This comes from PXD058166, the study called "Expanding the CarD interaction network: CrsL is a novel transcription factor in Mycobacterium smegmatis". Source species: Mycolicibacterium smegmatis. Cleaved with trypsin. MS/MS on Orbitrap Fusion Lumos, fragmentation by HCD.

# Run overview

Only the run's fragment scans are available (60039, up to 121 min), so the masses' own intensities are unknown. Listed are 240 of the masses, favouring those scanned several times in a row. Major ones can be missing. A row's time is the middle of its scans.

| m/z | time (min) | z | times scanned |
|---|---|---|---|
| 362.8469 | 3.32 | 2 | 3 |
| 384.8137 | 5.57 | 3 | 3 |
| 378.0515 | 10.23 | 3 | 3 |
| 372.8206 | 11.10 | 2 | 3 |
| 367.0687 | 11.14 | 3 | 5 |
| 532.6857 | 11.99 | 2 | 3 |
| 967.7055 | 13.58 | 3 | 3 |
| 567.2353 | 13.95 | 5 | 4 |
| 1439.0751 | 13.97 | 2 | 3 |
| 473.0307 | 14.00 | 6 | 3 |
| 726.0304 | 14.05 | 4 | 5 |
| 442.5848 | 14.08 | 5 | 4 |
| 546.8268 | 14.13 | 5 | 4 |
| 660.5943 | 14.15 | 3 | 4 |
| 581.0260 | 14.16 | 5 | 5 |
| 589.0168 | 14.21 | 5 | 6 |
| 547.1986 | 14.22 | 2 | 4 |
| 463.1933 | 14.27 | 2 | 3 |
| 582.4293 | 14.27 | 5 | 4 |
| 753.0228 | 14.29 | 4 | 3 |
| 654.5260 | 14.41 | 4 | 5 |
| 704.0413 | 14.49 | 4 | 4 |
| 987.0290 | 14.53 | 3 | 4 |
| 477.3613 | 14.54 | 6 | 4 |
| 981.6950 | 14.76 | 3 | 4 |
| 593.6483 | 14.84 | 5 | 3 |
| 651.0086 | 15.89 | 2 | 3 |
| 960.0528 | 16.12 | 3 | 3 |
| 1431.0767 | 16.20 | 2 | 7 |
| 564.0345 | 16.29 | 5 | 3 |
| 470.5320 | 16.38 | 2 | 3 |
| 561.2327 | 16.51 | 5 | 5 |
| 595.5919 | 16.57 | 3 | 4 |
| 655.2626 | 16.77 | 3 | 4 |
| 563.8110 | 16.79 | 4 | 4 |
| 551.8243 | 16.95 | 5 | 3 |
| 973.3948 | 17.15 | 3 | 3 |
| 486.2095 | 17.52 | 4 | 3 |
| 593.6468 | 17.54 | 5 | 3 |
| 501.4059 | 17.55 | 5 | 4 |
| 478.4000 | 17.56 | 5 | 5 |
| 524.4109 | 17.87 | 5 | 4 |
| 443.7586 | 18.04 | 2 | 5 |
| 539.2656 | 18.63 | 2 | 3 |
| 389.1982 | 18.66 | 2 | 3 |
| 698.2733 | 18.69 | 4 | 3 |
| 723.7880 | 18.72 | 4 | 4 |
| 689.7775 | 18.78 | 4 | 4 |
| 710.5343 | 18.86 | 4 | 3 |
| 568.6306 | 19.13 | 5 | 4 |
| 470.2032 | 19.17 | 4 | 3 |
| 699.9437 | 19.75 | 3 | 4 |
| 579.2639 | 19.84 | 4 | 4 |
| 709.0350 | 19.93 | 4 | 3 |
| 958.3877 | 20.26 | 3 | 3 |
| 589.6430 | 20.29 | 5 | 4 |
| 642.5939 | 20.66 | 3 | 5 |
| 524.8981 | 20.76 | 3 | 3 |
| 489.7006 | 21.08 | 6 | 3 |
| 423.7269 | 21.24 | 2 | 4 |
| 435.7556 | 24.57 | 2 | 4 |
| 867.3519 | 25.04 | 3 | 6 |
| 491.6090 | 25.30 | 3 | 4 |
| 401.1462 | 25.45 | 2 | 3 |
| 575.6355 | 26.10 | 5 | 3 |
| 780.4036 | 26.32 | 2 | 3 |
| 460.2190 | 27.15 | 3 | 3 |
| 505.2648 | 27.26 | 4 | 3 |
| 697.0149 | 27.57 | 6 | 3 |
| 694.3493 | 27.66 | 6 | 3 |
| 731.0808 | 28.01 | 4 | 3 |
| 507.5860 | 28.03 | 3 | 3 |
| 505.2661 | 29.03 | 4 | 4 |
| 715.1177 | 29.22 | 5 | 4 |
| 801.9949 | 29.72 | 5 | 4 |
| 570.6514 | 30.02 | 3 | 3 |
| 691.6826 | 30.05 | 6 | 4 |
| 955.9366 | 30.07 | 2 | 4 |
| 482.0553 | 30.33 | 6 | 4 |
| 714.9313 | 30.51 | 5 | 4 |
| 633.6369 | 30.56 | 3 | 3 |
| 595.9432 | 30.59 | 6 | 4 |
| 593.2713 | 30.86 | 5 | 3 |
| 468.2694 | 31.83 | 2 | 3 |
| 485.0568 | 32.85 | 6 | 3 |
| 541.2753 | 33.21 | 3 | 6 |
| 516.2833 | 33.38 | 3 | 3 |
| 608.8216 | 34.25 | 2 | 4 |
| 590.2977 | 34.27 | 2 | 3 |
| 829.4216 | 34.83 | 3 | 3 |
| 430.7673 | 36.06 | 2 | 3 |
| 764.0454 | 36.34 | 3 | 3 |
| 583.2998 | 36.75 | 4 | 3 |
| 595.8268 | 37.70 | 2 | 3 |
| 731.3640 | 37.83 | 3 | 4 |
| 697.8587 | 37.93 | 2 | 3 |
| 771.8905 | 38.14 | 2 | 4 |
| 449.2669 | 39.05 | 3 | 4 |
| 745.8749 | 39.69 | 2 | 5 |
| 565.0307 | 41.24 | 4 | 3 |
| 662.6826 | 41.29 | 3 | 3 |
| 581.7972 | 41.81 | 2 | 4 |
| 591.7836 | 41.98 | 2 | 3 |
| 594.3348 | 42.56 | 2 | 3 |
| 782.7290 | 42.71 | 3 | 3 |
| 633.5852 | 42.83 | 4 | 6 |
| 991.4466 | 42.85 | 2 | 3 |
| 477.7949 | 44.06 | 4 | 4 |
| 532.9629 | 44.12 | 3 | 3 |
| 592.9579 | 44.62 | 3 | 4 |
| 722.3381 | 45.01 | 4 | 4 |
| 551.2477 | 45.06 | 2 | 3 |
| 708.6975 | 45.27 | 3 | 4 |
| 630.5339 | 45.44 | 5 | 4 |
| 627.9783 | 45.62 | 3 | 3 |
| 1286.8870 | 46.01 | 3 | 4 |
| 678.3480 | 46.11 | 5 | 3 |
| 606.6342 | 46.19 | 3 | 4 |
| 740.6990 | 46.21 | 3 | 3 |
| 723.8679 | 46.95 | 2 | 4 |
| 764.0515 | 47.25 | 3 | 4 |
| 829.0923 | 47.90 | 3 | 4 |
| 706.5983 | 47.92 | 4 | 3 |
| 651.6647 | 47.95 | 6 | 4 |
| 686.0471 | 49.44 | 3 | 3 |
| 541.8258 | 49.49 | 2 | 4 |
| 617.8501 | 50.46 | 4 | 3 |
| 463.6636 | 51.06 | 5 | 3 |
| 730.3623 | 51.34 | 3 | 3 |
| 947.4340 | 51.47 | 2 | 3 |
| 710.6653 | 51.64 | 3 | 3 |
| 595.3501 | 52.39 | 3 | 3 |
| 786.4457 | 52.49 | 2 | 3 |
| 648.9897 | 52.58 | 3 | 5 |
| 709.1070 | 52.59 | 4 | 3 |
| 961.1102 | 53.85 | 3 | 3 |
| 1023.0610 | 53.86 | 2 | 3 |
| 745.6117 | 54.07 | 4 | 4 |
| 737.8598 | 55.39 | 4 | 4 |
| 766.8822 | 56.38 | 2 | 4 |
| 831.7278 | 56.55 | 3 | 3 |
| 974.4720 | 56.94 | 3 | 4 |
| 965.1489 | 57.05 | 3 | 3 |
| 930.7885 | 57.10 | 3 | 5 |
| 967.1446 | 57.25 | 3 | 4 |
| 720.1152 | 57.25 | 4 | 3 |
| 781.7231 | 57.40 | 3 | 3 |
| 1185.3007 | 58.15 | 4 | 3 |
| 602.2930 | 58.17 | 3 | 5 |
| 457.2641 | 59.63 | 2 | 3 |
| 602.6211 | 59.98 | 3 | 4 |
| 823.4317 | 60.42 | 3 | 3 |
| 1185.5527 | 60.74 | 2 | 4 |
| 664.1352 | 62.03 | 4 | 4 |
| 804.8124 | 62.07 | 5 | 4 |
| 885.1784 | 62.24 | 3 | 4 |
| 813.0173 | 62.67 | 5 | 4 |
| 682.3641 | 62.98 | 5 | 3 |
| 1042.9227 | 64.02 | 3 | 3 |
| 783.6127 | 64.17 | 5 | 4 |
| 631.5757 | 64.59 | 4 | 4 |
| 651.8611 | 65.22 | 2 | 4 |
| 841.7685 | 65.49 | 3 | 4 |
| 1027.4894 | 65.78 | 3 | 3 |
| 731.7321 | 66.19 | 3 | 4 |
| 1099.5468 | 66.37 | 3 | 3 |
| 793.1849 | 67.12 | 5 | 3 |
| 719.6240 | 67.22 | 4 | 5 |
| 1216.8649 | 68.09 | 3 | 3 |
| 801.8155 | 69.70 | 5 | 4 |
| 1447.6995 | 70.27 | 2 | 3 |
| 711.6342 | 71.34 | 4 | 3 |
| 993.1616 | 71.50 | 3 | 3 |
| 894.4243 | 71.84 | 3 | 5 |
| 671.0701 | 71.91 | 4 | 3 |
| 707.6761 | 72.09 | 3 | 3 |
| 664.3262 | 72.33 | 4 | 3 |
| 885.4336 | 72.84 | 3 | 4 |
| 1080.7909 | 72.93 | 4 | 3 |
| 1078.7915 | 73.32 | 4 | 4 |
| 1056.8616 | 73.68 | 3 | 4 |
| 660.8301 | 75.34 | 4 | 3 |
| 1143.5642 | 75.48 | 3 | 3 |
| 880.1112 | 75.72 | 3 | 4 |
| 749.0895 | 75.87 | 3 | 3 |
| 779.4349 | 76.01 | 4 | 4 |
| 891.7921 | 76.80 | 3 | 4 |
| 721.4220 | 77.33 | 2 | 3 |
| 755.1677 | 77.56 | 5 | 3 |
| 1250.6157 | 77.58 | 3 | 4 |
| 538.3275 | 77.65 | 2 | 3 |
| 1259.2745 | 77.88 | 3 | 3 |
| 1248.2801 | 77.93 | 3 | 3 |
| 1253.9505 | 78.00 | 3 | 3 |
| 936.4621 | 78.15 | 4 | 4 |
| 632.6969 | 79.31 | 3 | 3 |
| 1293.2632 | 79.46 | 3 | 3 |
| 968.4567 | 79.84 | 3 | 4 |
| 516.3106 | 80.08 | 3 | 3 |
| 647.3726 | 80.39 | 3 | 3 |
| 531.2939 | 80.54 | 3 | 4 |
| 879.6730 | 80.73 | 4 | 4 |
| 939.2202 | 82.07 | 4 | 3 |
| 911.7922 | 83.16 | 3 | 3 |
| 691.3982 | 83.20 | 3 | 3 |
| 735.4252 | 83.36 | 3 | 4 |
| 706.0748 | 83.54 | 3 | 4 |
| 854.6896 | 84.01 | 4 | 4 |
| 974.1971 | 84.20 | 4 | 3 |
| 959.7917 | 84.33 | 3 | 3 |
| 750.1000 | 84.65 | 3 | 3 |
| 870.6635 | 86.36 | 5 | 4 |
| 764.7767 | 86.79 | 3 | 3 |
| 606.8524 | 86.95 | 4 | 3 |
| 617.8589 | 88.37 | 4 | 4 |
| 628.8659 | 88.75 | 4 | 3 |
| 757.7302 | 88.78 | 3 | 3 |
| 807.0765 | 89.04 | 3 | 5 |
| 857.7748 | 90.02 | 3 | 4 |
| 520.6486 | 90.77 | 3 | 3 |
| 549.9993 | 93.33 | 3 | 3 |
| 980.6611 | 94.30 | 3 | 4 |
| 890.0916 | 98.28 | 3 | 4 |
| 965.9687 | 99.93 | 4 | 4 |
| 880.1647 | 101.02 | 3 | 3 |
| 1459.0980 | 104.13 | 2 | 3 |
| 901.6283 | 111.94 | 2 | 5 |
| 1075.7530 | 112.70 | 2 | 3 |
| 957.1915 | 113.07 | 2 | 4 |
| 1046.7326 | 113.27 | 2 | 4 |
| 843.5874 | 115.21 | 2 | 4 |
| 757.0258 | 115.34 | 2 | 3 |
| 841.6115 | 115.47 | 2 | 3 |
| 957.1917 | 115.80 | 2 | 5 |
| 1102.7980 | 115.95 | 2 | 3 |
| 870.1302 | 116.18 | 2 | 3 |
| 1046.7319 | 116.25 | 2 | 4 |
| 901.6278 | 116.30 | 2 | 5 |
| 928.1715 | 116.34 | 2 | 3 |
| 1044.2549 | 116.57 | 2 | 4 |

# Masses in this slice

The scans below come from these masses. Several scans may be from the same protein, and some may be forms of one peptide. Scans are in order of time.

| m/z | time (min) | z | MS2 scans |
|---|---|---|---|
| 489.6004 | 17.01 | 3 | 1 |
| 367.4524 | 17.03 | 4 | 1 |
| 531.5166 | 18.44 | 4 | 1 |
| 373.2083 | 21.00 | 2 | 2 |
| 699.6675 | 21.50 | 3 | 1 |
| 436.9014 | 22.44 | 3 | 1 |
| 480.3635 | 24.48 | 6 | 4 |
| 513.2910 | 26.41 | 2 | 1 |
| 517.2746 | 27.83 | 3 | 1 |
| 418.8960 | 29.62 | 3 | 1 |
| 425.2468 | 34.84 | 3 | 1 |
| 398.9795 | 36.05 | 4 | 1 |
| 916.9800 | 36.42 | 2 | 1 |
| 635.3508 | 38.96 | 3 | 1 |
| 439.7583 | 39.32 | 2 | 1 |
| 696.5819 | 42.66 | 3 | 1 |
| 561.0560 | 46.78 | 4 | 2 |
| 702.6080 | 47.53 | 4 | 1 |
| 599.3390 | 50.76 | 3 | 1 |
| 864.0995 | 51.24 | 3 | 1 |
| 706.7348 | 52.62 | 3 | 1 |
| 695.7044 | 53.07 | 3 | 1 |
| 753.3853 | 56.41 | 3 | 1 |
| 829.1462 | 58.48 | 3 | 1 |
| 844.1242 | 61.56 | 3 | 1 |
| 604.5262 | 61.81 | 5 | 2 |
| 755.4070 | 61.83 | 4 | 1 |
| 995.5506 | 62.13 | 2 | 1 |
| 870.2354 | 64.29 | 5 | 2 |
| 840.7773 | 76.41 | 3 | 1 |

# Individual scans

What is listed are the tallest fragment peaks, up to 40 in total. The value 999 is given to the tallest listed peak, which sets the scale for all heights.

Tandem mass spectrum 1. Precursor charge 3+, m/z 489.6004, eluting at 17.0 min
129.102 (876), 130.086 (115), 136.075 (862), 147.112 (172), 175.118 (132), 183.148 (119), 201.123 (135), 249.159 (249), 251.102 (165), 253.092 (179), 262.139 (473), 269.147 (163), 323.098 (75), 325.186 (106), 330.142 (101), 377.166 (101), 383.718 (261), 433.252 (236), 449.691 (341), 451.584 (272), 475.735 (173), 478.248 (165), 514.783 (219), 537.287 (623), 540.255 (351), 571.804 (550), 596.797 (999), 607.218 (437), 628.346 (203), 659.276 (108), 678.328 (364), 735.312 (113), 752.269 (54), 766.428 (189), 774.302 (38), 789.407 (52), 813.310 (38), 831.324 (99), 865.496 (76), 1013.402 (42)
Candidates:
* NPLNYVTKPQHR: very high
Fragment annotation:
imm(Y)	136.075
y1	175.118
y4^2+	269.147
b3	325.186
y6^2+	383.718
y7^2+	433.252
y11^3+	451.584
y8^2+	514.783
y4	537.287
y9^2+	571.804
y10^2+	628.346
y6	766.428
y7	865.496

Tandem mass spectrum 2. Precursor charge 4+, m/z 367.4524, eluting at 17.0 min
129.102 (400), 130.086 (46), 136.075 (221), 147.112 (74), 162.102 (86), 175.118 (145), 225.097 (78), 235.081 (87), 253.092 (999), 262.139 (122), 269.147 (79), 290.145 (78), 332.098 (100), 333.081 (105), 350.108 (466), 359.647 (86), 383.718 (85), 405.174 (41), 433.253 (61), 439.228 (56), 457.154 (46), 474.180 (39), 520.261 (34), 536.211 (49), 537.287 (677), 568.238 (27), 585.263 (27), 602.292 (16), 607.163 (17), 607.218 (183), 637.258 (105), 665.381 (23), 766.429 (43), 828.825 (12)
Same neutral mass as scan 1, at another charge and at about the same time. Recurring here: that scan's y1, y4, y4^2+, y6, y6^2+ and y7^2+.
Candidates:
* NPLNYVTKPQHR: very high
Fragment annotation:
imm(Y)	136.075
y1	175.118
y4^2+	269.147
y6^2+	383.718
y7^2+	433.253
b4	439.228
y4-NH3	520.261
y4	537.287
b5-NH3	585.263
b5	602.292
y5	665.381
y6	766.429

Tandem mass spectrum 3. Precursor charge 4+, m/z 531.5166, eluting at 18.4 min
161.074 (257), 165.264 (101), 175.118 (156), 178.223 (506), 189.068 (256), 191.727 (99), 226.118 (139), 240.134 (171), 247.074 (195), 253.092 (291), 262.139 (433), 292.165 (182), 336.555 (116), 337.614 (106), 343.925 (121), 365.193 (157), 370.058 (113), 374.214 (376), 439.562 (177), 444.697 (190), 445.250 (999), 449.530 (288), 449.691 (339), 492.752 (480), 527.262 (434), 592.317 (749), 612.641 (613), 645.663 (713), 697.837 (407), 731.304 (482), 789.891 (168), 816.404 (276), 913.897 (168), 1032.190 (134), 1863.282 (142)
Candidates:
* GMVEKPRPEDAPSHFAAAGR: very high
Fragment annotation:
a2	161.074
y1	175.118
b2	189.068
y7^2+	365.193
y4	374.214
y5	445.250
y10^2+	492.752
precursor-NH3^4+	527.262
y6	592.317
y17^3+	612.641
y18^3+	645.663
b13^2+	697.837
y15^2+	789.891
y8	816.404

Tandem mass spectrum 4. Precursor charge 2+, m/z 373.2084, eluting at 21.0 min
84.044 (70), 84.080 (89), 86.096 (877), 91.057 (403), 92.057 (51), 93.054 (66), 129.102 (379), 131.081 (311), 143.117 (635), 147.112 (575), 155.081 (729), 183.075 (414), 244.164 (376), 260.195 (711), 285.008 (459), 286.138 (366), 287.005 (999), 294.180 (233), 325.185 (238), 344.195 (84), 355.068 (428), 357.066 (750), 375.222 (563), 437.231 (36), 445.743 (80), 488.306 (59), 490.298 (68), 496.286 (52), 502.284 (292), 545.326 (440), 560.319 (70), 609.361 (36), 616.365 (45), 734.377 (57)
Candidates:
* EAGIDLK: very high
Fragment annotation:
imm(E-H2O)	84.044
imm(K-NH3)	84.080
imm(L/I)	86.096
y1-H2O	129.102
y1	147.112
b2-H2O	183.075
y2	260.195
internal GID	286.138
y3	375.222
y4	488.306
y5	545.326
y6	616.365

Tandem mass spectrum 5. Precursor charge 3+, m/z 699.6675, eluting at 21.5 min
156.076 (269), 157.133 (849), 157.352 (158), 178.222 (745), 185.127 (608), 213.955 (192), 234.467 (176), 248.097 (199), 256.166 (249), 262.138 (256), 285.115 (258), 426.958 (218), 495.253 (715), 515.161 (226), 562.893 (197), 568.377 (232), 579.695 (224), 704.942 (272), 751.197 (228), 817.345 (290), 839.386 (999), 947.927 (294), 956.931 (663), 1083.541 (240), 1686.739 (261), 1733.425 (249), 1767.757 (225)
Candidates:
* ALASSGERDGQSVGDATPIEH: high
Fragment annotation:
y1	156.076
a2	157.133
b2	185.127
b3	256.166
y2	285.115
y4	495.253
y8	839.386
y19-H2O^2+	947.927
y19^2+	956.931

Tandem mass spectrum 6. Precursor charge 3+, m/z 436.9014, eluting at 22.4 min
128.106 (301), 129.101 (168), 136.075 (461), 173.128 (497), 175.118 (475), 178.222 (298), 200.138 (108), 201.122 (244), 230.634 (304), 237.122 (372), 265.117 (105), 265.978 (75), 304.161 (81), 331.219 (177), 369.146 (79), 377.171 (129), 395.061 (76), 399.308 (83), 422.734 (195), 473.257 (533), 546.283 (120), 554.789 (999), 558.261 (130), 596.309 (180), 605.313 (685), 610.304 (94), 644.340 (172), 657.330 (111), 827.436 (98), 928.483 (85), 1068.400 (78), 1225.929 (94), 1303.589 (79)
Candidates:
* VTYTGIVDERR: very high
Fragment annotation:
imm(Y)	136.075
a2	173.128
y1	175.118
b2	201.122
y3^2+	230.634
internal TY-CO	237.122
internal TY	265.117
y2	331.219
y7^2+	422.734
y8^2+	473.257
y9^2+	554.789
y4-NH3	558.261
y10-H2O^2+	596.309
y10^2+	605.313
y5-NH3	657.330
y7-NH3	827.436
y8-NH3	928.483

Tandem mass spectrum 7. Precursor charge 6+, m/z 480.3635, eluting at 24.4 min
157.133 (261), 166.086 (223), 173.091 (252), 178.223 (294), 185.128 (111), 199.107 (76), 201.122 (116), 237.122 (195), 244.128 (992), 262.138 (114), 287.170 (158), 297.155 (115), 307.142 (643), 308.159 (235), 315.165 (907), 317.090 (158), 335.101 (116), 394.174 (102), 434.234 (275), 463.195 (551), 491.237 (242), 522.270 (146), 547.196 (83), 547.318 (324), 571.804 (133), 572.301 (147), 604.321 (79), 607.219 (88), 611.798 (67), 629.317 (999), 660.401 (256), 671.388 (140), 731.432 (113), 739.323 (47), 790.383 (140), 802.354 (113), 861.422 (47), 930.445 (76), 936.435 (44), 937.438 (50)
Candidates: no peptide assigned

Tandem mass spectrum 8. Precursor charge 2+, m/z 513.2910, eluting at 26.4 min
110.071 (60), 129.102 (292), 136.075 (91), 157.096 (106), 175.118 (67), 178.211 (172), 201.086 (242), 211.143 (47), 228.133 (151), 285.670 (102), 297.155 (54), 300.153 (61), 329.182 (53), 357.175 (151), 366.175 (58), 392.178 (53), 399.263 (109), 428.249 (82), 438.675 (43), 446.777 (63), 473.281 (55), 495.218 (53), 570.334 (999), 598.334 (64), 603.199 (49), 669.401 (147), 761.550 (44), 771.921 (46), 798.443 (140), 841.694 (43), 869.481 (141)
Candidates:
* GVAEVPLANR: very high
Fragment annotation:
a2	129.102
b2	157.096
y1	175.118
internal AE	201.086
internal PL	211.143
b3	228.133
y5^2+	285.670
internal VAE	300.153
a4	329.182
b4	357.175
y4	473.281
y5	570.334
y6	669.401
y7	798.443
y8	869.481

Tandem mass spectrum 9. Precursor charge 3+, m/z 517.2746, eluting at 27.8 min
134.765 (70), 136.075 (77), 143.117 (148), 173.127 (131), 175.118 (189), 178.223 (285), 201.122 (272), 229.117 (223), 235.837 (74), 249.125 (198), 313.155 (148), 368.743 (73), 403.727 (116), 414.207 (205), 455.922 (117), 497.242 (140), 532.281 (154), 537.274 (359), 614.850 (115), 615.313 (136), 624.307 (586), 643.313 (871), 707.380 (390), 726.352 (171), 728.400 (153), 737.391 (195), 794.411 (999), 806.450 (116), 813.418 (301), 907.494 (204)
Candidates:
* RAGETQLGLSNTFR: very high
Fragment annotation:
internal LS-CO	173.127
y1	175.118
internal LS	201.122
b5-H2O^2+	249.125
b6-H2O^2+	313.155
b4	414.207
b5-H2O	497.242
y4	537.274
y5	624.307
b6	643.313
y6	737.391
y7	794.411
b8	813.418
y8	907.494

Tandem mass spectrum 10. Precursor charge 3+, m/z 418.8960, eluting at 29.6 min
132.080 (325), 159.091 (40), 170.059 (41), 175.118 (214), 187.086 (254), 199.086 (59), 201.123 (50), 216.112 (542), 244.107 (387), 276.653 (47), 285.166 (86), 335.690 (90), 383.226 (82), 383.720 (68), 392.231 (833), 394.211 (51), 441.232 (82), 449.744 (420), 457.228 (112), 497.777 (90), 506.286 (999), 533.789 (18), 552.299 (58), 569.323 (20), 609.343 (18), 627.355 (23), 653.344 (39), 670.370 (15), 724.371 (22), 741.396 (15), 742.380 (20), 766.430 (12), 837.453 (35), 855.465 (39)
Candidates:
* GWLDLTHTRR: very high
Fragment annotation:
imm(W)	159.091
y1	175.118
a2	216.112
b2	244.107
y4-NH3^2+	276.653
y4^2+	285.166
y5^2+	335.690
y6-H2O^2+	383.226
y6-NH3^2+	383.720
y6^2+	392.231
y7-NH3^2+	441.232
y7^2+	449.744
y8-NH3^2+	497.777
y8^2+	506.286
y4-NH3	552.299
y4	569.323
y5-NH3	653.344
y5	670.370
y6-NH3	766.430

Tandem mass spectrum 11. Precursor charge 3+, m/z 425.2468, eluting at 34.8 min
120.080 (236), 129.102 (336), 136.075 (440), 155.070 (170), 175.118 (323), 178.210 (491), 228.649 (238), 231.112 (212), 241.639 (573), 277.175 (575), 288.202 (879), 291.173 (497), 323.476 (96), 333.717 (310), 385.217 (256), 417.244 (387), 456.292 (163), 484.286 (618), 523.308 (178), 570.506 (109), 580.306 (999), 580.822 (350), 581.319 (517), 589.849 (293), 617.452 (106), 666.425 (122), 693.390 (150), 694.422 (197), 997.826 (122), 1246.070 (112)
Candidates:
* IDRVPLYELR: very high
Fragment annotation:
imm(Y)	136.075
y1	175.118
y2	288.202
b5^2+	291.173
b3	385.217
y3	417.244
a4	456.292
b4	484.286
y8^2+	523.308
y4	580.306
y9^2+	580.822
a6	666.425
y5	693.390
b6	694.422

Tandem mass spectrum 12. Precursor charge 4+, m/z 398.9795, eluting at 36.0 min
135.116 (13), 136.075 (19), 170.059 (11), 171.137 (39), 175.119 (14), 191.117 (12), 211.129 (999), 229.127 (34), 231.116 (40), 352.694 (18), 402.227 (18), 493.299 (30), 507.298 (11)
Candidates:
* YRIDRVPLYELR: high
Fragment annotation:
imm(Y)	136.075
y1	175.119
b5^2+	352.694
b6^2+	402.227
b8^2+	507.298

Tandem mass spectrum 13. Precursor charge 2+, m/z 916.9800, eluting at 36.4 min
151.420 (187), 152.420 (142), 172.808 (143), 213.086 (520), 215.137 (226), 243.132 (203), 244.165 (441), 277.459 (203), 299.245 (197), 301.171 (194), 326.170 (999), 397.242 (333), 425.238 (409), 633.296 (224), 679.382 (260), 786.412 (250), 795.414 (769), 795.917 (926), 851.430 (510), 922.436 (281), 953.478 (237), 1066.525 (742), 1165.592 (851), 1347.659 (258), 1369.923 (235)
Candidates:
* LEPDLVVNTGDNLAHPK as its M+1 isotope: high
Fragment annotation:
internal PD	213.086
a2	215.137
b2	243.132
y2	244.165
internal PDL	326.170
internal PDLV	425.238
y6	679.382
y15-H2O^2+	786.412
y15^2+	795.414
y15^2+ 13C	795.917
y8	851.430
y10	1066.525
y11	1165.592

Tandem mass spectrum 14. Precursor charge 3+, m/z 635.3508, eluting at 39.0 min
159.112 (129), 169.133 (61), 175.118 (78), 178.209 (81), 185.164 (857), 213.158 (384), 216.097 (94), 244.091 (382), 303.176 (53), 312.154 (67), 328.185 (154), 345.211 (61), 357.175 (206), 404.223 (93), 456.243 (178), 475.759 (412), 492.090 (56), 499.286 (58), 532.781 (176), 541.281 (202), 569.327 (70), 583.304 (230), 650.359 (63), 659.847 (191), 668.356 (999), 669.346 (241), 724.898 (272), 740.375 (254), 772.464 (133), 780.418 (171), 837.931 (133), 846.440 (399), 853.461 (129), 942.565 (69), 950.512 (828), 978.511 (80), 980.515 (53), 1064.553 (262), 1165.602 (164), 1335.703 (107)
Candidates:
* VIDQIGLTNPLAQHTQR: very high
Fragment annotation:
y1	175.118
a2	185.164
b2	213.158
internal TN	216.097
internal DQ	244.091
y2	303.176
b3	328.185
internal IDQ	357.175
y3	404.223
b4	456.243
y8^2+	475.759
y9^2+	532.781
y4	541.281
b5	569.327
y10^2+	583.304
y12-NH3^2+	659.847
y12^2+	668.356
y5	669.346
y13^2+	724.898
y6	740.375
y14-NH3^2+	780.418
y15-NH3^2+	837.931
y15^2+	846.440
y7	853.461
y8	950.512
y9	1064.553
y10	1165.602
y12	1335.703

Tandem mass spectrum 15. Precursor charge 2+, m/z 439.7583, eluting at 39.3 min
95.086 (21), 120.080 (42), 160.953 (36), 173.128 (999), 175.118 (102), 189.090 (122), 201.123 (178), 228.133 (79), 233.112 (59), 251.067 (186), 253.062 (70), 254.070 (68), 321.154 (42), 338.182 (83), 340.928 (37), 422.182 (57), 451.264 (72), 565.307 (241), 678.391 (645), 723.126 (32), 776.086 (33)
Candidates:
* SILNLYR: very high
Fragment annotation:
a2	173.128
y1	175.118
b2	201.123
internal LN	228.133
y2-NH3	321.154
y2	338.182
y3	451.264
y4	565.307
y5	678.391

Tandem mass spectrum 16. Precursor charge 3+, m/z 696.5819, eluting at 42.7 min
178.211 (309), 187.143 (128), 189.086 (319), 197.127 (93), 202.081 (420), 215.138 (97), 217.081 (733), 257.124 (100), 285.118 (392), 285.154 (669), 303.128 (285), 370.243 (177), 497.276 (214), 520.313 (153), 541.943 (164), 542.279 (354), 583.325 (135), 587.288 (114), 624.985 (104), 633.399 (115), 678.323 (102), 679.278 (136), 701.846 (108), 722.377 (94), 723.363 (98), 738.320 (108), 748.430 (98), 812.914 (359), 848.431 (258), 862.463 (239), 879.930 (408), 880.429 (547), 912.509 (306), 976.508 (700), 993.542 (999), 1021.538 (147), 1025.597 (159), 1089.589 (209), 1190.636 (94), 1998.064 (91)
Candidates: no peptide assigned

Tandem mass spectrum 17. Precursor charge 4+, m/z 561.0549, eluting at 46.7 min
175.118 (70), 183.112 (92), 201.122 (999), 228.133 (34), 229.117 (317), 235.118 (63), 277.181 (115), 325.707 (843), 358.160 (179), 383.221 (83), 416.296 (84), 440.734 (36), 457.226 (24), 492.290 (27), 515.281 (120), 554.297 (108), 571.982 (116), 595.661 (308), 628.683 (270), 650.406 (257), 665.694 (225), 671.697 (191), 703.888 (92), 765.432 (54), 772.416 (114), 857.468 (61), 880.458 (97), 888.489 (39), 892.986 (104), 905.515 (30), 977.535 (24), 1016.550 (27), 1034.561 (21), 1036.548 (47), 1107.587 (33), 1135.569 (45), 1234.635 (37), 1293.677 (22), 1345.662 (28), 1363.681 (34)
Candidates:
* DLEVAGLHLSVAGVDDPHLKR: very high
Fragment annotation:
y1	175.118
a2	201.122
internal VAG	228.133
b2	229.117
internal PH	235.118
y4^2+	277.181
y5^2+	325.707
b3	358.160
y6^2+	383.221
y3	416.296
y7^2+	440.734
b4	457.226
y14^3+	515.281
y10^2+	554.297
y16^3+	571.982
y17^3+	595.661
y18^3+	628.683
y5	650.406
y19^3+	671.697
y13^2+	703.888
y6	765.432
y14^2+	772.416
y16^2+	857.468
y7	880.458
y17^2+	892.986
y9	1036.548
y10	1107.587
y12	1293.677

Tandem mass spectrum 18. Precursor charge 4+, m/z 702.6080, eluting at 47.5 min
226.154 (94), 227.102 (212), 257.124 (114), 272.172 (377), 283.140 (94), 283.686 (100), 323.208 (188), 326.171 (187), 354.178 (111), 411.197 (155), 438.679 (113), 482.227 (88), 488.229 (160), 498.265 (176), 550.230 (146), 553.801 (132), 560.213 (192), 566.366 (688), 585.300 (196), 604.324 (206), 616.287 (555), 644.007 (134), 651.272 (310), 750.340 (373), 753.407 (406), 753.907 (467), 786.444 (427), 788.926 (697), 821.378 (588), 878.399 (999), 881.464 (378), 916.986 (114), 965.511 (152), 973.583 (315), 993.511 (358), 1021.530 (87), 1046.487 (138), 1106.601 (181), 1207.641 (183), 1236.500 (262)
Candidates:
* DRYDTVAGPANAAANLTLGLTHSPEPR: very high
Fragment annotation:
internal PE	227.102
internal ANA	257.124
y2	272.172
internal PAN	283.140
internal PANA	354.178
b7^2+	411.197
b9^2+	488.229
y4	498.265
b4	550.230
y10^2+	553.801
y5	585.300
y11^2+	604.324
b12^2+	616.287
y19^3+	644.007
b5	651.272
b6	750.340
y14^2+	753.407
y14^2+ 13C	753.907
y15^2+	788.926
b7	821.378
b8	878.399
y17^2+	881.464
y18^2+	916.986
y19^2+	965.511
y9	993.511
b10	1046.487
y10	1106.601
y11	1207.641

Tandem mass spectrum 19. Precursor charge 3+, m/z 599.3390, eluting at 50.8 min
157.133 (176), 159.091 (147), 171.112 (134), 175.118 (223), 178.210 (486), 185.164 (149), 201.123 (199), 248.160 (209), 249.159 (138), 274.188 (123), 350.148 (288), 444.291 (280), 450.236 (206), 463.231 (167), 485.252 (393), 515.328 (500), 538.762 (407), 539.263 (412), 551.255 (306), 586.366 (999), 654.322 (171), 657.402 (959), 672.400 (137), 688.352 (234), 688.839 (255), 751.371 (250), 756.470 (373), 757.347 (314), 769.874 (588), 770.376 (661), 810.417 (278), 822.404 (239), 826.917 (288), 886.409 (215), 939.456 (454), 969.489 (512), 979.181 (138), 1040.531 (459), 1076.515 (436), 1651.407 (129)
Candidates:
* LGLTAQADQAAVAAAVAVR: very high
Fragment annotation:
b2	171.112
y1	175.118
y2	274.188
y4	444.291
y5	515.328
y6	586.366
y7	657.402
y8	756.470
b10	969.489
b11	1040.531
Likely also present: AAIYWIHEGVGFAMTK, charge 3, m/z 598.64; its peaks: y2 248.160, y4 450.236, y6 654.322, y8 810.417, y9 939.456, y10 1076.515

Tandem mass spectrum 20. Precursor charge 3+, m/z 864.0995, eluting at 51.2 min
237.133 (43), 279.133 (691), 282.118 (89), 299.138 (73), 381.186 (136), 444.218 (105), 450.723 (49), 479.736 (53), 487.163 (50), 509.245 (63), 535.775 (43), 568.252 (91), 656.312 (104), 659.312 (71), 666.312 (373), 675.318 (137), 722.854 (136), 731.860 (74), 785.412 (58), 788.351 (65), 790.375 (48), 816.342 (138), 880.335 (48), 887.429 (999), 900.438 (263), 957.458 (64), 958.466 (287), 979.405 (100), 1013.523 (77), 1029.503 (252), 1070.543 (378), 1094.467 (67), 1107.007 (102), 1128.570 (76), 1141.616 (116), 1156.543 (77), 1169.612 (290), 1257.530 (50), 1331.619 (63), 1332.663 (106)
Candidates:
* FC[+57.0215]C[+57.0215]RPEATLLTLVAAPTGGGNAGTR: high
Fragment annotation:
y10^2+	444.218
y11^2+	479.736
b9^2+	568.252
b11-H2O^2+	666.312
b11^2+	675.318
b12-H2O^2+	722.854
b12^2+	731.860
y9	790.375
y10	887.429
y11	958.466
y12	1029.503
y13	1128.570
b11-H2O	1331.619

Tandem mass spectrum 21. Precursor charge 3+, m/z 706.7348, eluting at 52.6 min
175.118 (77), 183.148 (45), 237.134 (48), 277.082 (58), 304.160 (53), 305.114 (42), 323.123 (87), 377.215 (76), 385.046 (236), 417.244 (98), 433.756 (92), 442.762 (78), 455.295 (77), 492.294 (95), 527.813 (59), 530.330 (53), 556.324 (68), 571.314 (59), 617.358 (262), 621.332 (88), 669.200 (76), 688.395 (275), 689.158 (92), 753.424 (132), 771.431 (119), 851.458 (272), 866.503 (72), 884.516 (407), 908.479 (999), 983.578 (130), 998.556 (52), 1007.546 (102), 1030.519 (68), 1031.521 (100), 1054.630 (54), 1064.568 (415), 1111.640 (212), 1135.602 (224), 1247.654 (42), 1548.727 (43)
Candidates:
* KAAAITAGSLVAGVGYASLIER: very high
Fragment annotation:
y1	175.118
y2	304.160
b9-H2O^2+	377.215
y3	417.244
b10-H2O^2+	433.756
b10^2+	442.762
b5	455.295
b11^2+	492.294
b12^2+	527.813
y4	530.330
b13^2+	556.324
y5	617.358
y6	688.395
b9-H2O	753.424
b9	771.431
y7	851.458
b10-H2O	866.503
b10	884.516
y8	908.479
b11	983.578
y9	1007.546
y10	1064.568
b13	1111.640
y11	1135.602

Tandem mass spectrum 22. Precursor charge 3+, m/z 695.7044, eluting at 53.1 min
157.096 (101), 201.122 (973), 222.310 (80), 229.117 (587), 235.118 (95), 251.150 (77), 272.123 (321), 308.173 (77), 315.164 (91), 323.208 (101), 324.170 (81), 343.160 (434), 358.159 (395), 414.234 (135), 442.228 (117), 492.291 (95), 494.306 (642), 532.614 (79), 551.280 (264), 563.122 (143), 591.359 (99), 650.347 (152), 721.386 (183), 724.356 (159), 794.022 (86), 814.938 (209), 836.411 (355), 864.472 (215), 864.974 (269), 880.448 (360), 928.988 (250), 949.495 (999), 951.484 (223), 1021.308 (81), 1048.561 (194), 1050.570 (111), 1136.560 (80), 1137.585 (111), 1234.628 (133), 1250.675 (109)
Compared with scan 17, the neutral mass is about 156.10 Da lighter. Shared peaks include that scan's b2 and b3. Moved by the same mass: scan 17's y5 to 494.306 (y4 here), y7 to 724.356 (y6 here), y9 to 880.448 (y8 here), y10 to 951.484 (y9 here), y12 to 1137.585 (y11 here).
Candidates:
* DLEVAGLHLSVAGVDDPHLK: very high
Fragment annotation:
a2	201.122
b2	229.117
internal PH	235.118
internal LH	251.150
internal SVAG	315.164
b3	358.159
y4	494.306
y6	724.356
y16^2+	814.938
y17^2+	864.472
y17^2+ 13C	864.974
y8	880.448
y18^2+	928.988
y9	951.484
y11	1137.585
y12	1250.675
Likely also present: GVDAVIDAVGFEAK, charge 2, m/z 695.86; its peaks: b2 157.096, b3 272.123, b4 343.160, b5 442.228, y5 551.280, y6 650.347, y7 721.386, y8 836.411, y9 949.495, y10 1048.561, y12 1234.628

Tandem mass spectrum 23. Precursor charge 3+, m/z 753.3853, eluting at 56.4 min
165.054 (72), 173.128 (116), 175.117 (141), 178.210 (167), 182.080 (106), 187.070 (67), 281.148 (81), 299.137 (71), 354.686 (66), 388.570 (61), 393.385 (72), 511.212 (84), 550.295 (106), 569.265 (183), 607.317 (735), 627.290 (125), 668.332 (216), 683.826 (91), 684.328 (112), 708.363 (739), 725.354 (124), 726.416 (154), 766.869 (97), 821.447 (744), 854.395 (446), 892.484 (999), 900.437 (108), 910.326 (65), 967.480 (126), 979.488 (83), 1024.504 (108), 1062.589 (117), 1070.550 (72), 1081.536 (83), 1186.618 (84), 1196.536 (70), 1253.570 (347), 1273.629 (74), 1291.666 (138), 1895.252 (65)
Candidates:
* DRAPEVGELGGDGLALTGFVER: very high
Fragment annotation:
y1	175.117
internal GE	187.070
y6^2+	354.686
y4	550.295
b5	569.265
y5	607.317
b13^2+	627.290
b6	668.332
b14^2+	683.826
b14^2+ 13C	684.328
y6	708.363
b7	725.354
y7	821.447
b8	854.395
y8	892.484
b9	967.480
b10	1024.504
y10	1062.589
b13	1253.570
y13	1291.666

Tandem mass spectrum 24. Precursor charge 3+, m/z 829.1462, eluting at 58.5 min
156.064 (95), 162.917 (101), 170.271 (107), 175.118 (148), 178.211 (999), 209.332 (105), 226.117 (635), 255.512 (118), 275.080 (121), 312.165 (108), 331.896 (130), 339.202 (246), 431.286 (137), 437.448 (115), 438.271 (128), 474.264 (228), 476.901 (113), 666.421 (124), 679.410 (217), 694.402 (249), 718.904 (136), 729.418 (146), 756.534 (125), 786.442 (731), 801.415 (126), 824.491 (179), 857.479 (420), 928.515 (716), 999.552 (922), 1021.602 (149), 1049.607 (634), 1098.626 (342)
Candidates:
* LRAPVVTSPQPQLVAAAGAALLADR: high
Fragment annotation:
y1	175.118
internal PQ	226.117
internal PQL	339.202
internal PQLV	438.271
y4	474.264
b13^2+	694.402
y15^2+	718.904
y7	729.418
y8	786.442
b8	824.491
y9	857.479
y10	928.515
y11	999.552
b10	1049.607
y12	1098.626

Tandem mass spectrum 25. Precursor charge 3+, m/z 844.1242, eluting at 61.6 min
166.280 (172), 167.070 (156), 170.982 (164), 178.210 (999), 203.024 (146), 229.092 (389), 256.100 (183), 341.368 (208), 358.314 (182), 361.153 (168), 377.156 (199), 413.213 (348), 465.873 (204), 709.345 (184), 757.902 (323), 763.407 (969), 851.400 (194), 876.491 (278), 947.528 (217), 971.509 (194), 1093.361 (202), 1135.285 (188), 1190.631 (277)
Candidates:
* NNIALSSVTAVATVGGGAAIPYVTQR: low
Fragment annotation:
b2	229.092
b4	413.213
y6	763.407
y7	876.491
y8	947.528
b10	971.509

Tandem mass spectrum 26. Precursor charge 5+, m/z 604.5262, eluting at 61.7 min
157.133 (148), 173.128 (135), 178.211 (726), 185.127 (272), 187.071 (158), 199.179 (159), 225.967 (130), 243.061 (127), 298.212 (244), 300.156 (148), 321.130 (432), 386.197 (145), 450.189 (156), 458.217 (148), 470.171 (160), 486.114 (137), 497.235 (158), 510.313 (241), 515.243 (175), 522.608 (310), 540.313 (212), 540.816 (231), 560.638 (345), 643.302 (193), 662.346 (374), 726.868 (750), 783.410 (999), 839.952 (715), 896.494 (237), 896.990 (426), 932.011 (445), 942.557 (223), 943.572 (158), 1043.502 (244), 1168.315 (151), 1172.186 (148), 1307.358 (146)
Candidates:
* GTGGEIQLTDAIALLIEEDHPVHVVVHR: high
Fragment annotation:
internal AI-CO	157.133
internal AI	185.127
internal GE	187.071
internal IAL	298.212
internal GEI	300.156
b6-H2O	497.235
y4	510.313
b6	515.243
y13^3+	522.608
y9^2+	540.313
y9^2+ 13C	540.816
b7	643.302
y11^2+	662.346
y12^2+	726.868
y13^2+	783.410
y14^2+	839.952
y15^2+	896.494
y15^2+ 13C	896.990
y16^2+	932.011
y8	942.557
b11	1043.502

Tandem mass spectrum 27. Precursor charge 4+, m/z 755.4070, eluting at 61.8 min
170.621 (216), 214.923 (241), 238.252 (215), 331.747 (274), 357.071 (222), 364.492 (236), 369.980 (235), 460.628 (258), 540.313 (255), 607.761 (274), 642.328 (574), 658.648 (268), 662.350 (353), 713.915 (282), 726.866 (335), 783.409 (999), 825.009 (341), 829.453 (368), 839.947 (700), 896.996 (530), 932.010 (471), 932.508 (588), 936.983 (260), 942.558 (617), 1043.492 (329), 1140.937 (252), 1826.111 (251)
The same neutral mass as scan 26, at another charge and at about the same time. Shared peaks include scan 26's b11, y8, y9^2+, y11^2+, y12^2+, y13^2+, y14^2+ and y16^2+.
Candidates:
* GTGGEIQLTDAIALLIEEDHPVHVVVHR: high
Fragment annotation:
y9^2+	540.313
y11^2+	662.350
y12^2+	726.866
y13^2+	783.409
y14^2+	839.947
y16^2+	932.010
y16^2+ 13C	932.508
y8	942.558
b11	1043.492

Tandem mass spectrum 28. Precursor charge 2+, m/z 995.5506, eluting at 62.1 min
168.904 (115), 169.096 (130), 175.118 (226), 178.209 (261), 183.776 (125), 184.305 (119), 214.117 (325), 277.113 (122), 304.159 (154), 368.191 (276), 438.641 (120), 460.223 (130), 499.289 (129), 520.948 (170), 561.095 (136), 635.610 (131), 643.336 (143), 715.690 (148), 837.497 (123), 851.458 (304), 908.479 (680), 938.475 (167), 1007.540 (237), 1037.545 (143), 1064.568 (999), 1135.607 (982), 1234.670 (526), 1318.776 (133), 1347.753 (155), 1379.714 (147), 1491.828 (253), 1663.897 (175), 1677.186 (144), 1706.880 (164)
Compared with scan 21, this peptide measures about 128.10 Da lighter. The peaks in common include that scan's y1, y2, y7, y8, y9, y10 and y11. Shifted by that mass: scan 21's b9 to 643.336 (b8 here).
Candidates:
* AAAITAGSLVAGVGYASLIER: very high
Fragment annotation:
y1	175.118
b3	214.117
y2	304.159
b6	499.289
b8	643.336
y7	851.458
y8	908.479
y9	1007.540
y10	1064.568
y11	1135.607
y12	1234.670
y13	1347.753
y15	1491.828
y17	1663.897

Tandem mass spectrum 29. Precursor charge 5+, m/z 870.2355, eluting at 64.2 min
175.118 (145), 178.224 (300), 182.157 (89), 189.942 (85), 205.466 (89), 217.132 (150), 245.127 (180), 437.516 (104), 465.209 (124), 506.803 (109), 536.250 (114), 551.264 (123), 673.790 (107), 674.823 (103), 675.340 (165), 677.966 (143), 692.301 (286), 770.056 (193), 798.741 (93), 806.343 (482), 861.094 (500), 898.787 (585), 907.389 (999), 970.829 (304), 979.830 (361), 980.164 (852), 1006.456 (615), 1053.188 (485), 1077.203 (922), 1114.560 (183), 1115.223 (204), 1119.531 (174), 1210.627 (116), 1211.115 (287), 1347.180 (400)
Candidates:
* VLDRFAADGYQLVLAGHTHGGQLC[+57.0215]LPFYGALVTNC[+57.0215]ELDR: high
Fragment annotation:
y1	175.118
internal PF-CO	217.132
internal PF	245.127
internal PFYG	465.209
internal PFYGA	536.250
y9-H2O^2+	551.264
b12^2+	675.340
y5	692.301
y6	806.343
y7	907.389
b27^3+	979.830
b27^3+ 13C	980.164
y8	1006.456
b29^3+	1053.188
b31^3+	1114.560
y9	1119.531
b23^2+	1210.627
b25^2+	1347.180

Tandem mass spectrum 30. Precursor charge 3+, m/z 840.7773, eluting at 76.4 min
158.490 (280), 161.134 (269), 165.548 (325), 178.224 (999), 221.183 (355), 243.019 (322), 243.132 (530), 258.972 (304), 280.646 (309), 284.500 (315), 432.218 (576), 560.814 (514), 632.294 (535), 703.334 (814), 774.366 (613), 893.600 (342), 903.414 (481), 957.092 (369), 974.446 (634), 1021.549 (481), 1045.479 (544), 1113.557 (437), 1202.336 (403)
Candidates:
* ELLPVVDTPGIELVAAEAAEAGAER: high
Fragment annotation:
b2	243.132
y4	432.218
y6	632.294
y7	703.334
y8	774.366
y9	903.414
y10	974.446
b10	1021.549
y11	1045.479

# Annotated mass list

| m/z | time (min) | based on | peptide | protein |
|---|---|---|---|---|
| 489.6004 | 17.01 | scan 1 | NPLNYVTKPQHR | Secreted protein (A0R5I4) |
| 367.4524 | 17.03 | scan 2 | NPLNYVTKPQHR | Secreted protein (A0R5I4) |
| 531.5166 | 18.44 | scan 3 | GMVEKPRPEDAPSHFAAAGR | galU |
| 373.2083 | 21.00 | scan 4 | EAGIDLK | Membrane protein (A0QX21) |
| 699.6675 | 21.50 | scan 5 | ALASSGERDGQSVGDATPIEH | Membrane protein (A0QX21) |
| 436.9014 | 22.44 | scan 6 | VTYTGIVDERR | Probable conserved transmembrane protein (A0R625) |
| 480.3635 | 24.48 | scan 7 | unknown | - |
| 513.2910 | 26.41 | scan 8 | GVAEVPLANR | acnA |
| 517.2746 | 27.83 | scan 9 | RAGETQLGLSNTFR | Secreted protein (A0R5J9) |
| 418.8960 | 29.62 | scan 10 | GWLDLTHTRR | Secreted protein (A0R5I4) |
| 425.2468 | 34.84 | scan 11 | IDRVPLYELR | Probable conserved transmembrane protein (A0R625) |
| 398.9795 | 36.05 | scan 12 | YRIDRVPLYELR | Probable conserved transmembrane protein (A0R625) |
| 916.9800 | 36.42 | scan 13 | LEPDLVVNTGDNLAHPK as its M+1 isotope | Secreted protein (A0R5I4) |
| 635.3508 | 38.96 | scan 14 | VIDQIGLTNPLAQHTQR | Probable conserved transmembrane protein (A0R625) |
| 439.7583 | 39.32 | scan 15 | SILNLYR | Molecular chaperone (A0QQB2) |
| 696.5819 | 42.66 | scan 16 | unknown | - |
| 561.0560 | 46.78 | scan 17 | DLEVAGLHLSVAGVDDPHLKR | Secreted protein (A0R5I4) |
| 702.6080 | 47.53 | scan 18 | DRYDTVAGPANAAANLTLGLTHSPEPR | Secreted protein (A0R5I4) |
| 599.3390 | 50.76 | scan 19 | LGLTAQADQAAVAAAVAVR | Secreted protein (A0R5J9) |
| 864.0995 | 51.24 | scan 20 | FC[+57.0215]C[+57.0215]RPEATLLTLVAAPTGGGNAGTR | Secreted protein (A0R5I4) |
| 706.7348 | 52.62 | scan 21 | KAAAITAGSLVAGVGYASLIER | Secreted protein (A0R5I4) |
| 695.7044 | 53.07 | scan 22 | DLEVAGLHLSVAGVDDPHLK | Secreted protein (A0R5I4) |
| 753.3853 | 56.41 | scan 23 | DRAPEVGELGGDGLALTGFVER | Molecular chaperone (A0QQB2) |
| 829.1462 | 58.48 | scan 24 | LRAPVVTSPQPQLVAAAGAALLADR | Molecular chaperone (A0QQB2) |
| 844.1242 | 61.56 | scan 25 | NNIALSSVTAVATVGGGAAIPYVTQR (uncertain) | Molecular chaperone (A0QQB2), if the peptide is right |
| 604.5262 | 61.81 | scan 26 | GTGGEIQLTDAIALLIEEDHPVHVVVHR | galU |
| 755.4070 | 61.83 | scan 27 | GTGGEIQLTDAIALLIEEDHPVHVVVHR | galU |
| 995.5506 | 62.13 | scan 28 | AAAITAGSLVAGVGYASLIER | Secreted protein (A0R5I4) |
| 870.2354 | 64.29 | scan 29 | VLDRFAADGYQLVLAGHTHGGQLC[+57.0215]LPFYGALVTNC[+57.0215]ELDR | Secreted protein (A0R5I4) |
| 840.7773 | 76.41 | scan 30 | ELLPVVDTPGIELVAAEAAEAGAER | galU |

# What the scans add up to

- Scans 1, 2, 10, 13, 17, 18, 20, 21, 22, 28 and 29: 10 peptides of Secreted protein (MSMEG_6202, A0R5I4). These scans cover residues 19-40, 87-103, 136-147, 166-262 and 293-317 of its 328 residues.
- Scans 3, 26, 27 and 30: 3 peptides of UTP--glucose-1-phosphate uridylyltransferase (galU, I7G7R7). These scans cover residues 37-61, 201-220 and 237-264 of its 307 residues.
- Scans 4 and 5: 2 peptides of Membrane protein (MSMEG_3144, A0QX21). These scans cover residues 67-73 and 180-200 of its 200 residues.
- Scans 6, 11, 12 and 14: 4 peptides of Probable conserved transmembrane protein (MSMEG_6400, A0R625). These scans cover residues 414-424, 516-532 and 612-623 of its 645 residues.
- Scans 9 and 19: 2 peptides of Secreted protein (MSMEG_6218, A0R5J9). These scans cover residues 146-159 and 315-333 of its 373 residues.
- Scans 15, 23 and 24: 3 peptides of Molecular chaperone (MSMEG_0692, A0QQB2). These scans cover residues 28-56 and 311-335 of its 595 residues. Scan 25 may belong here too.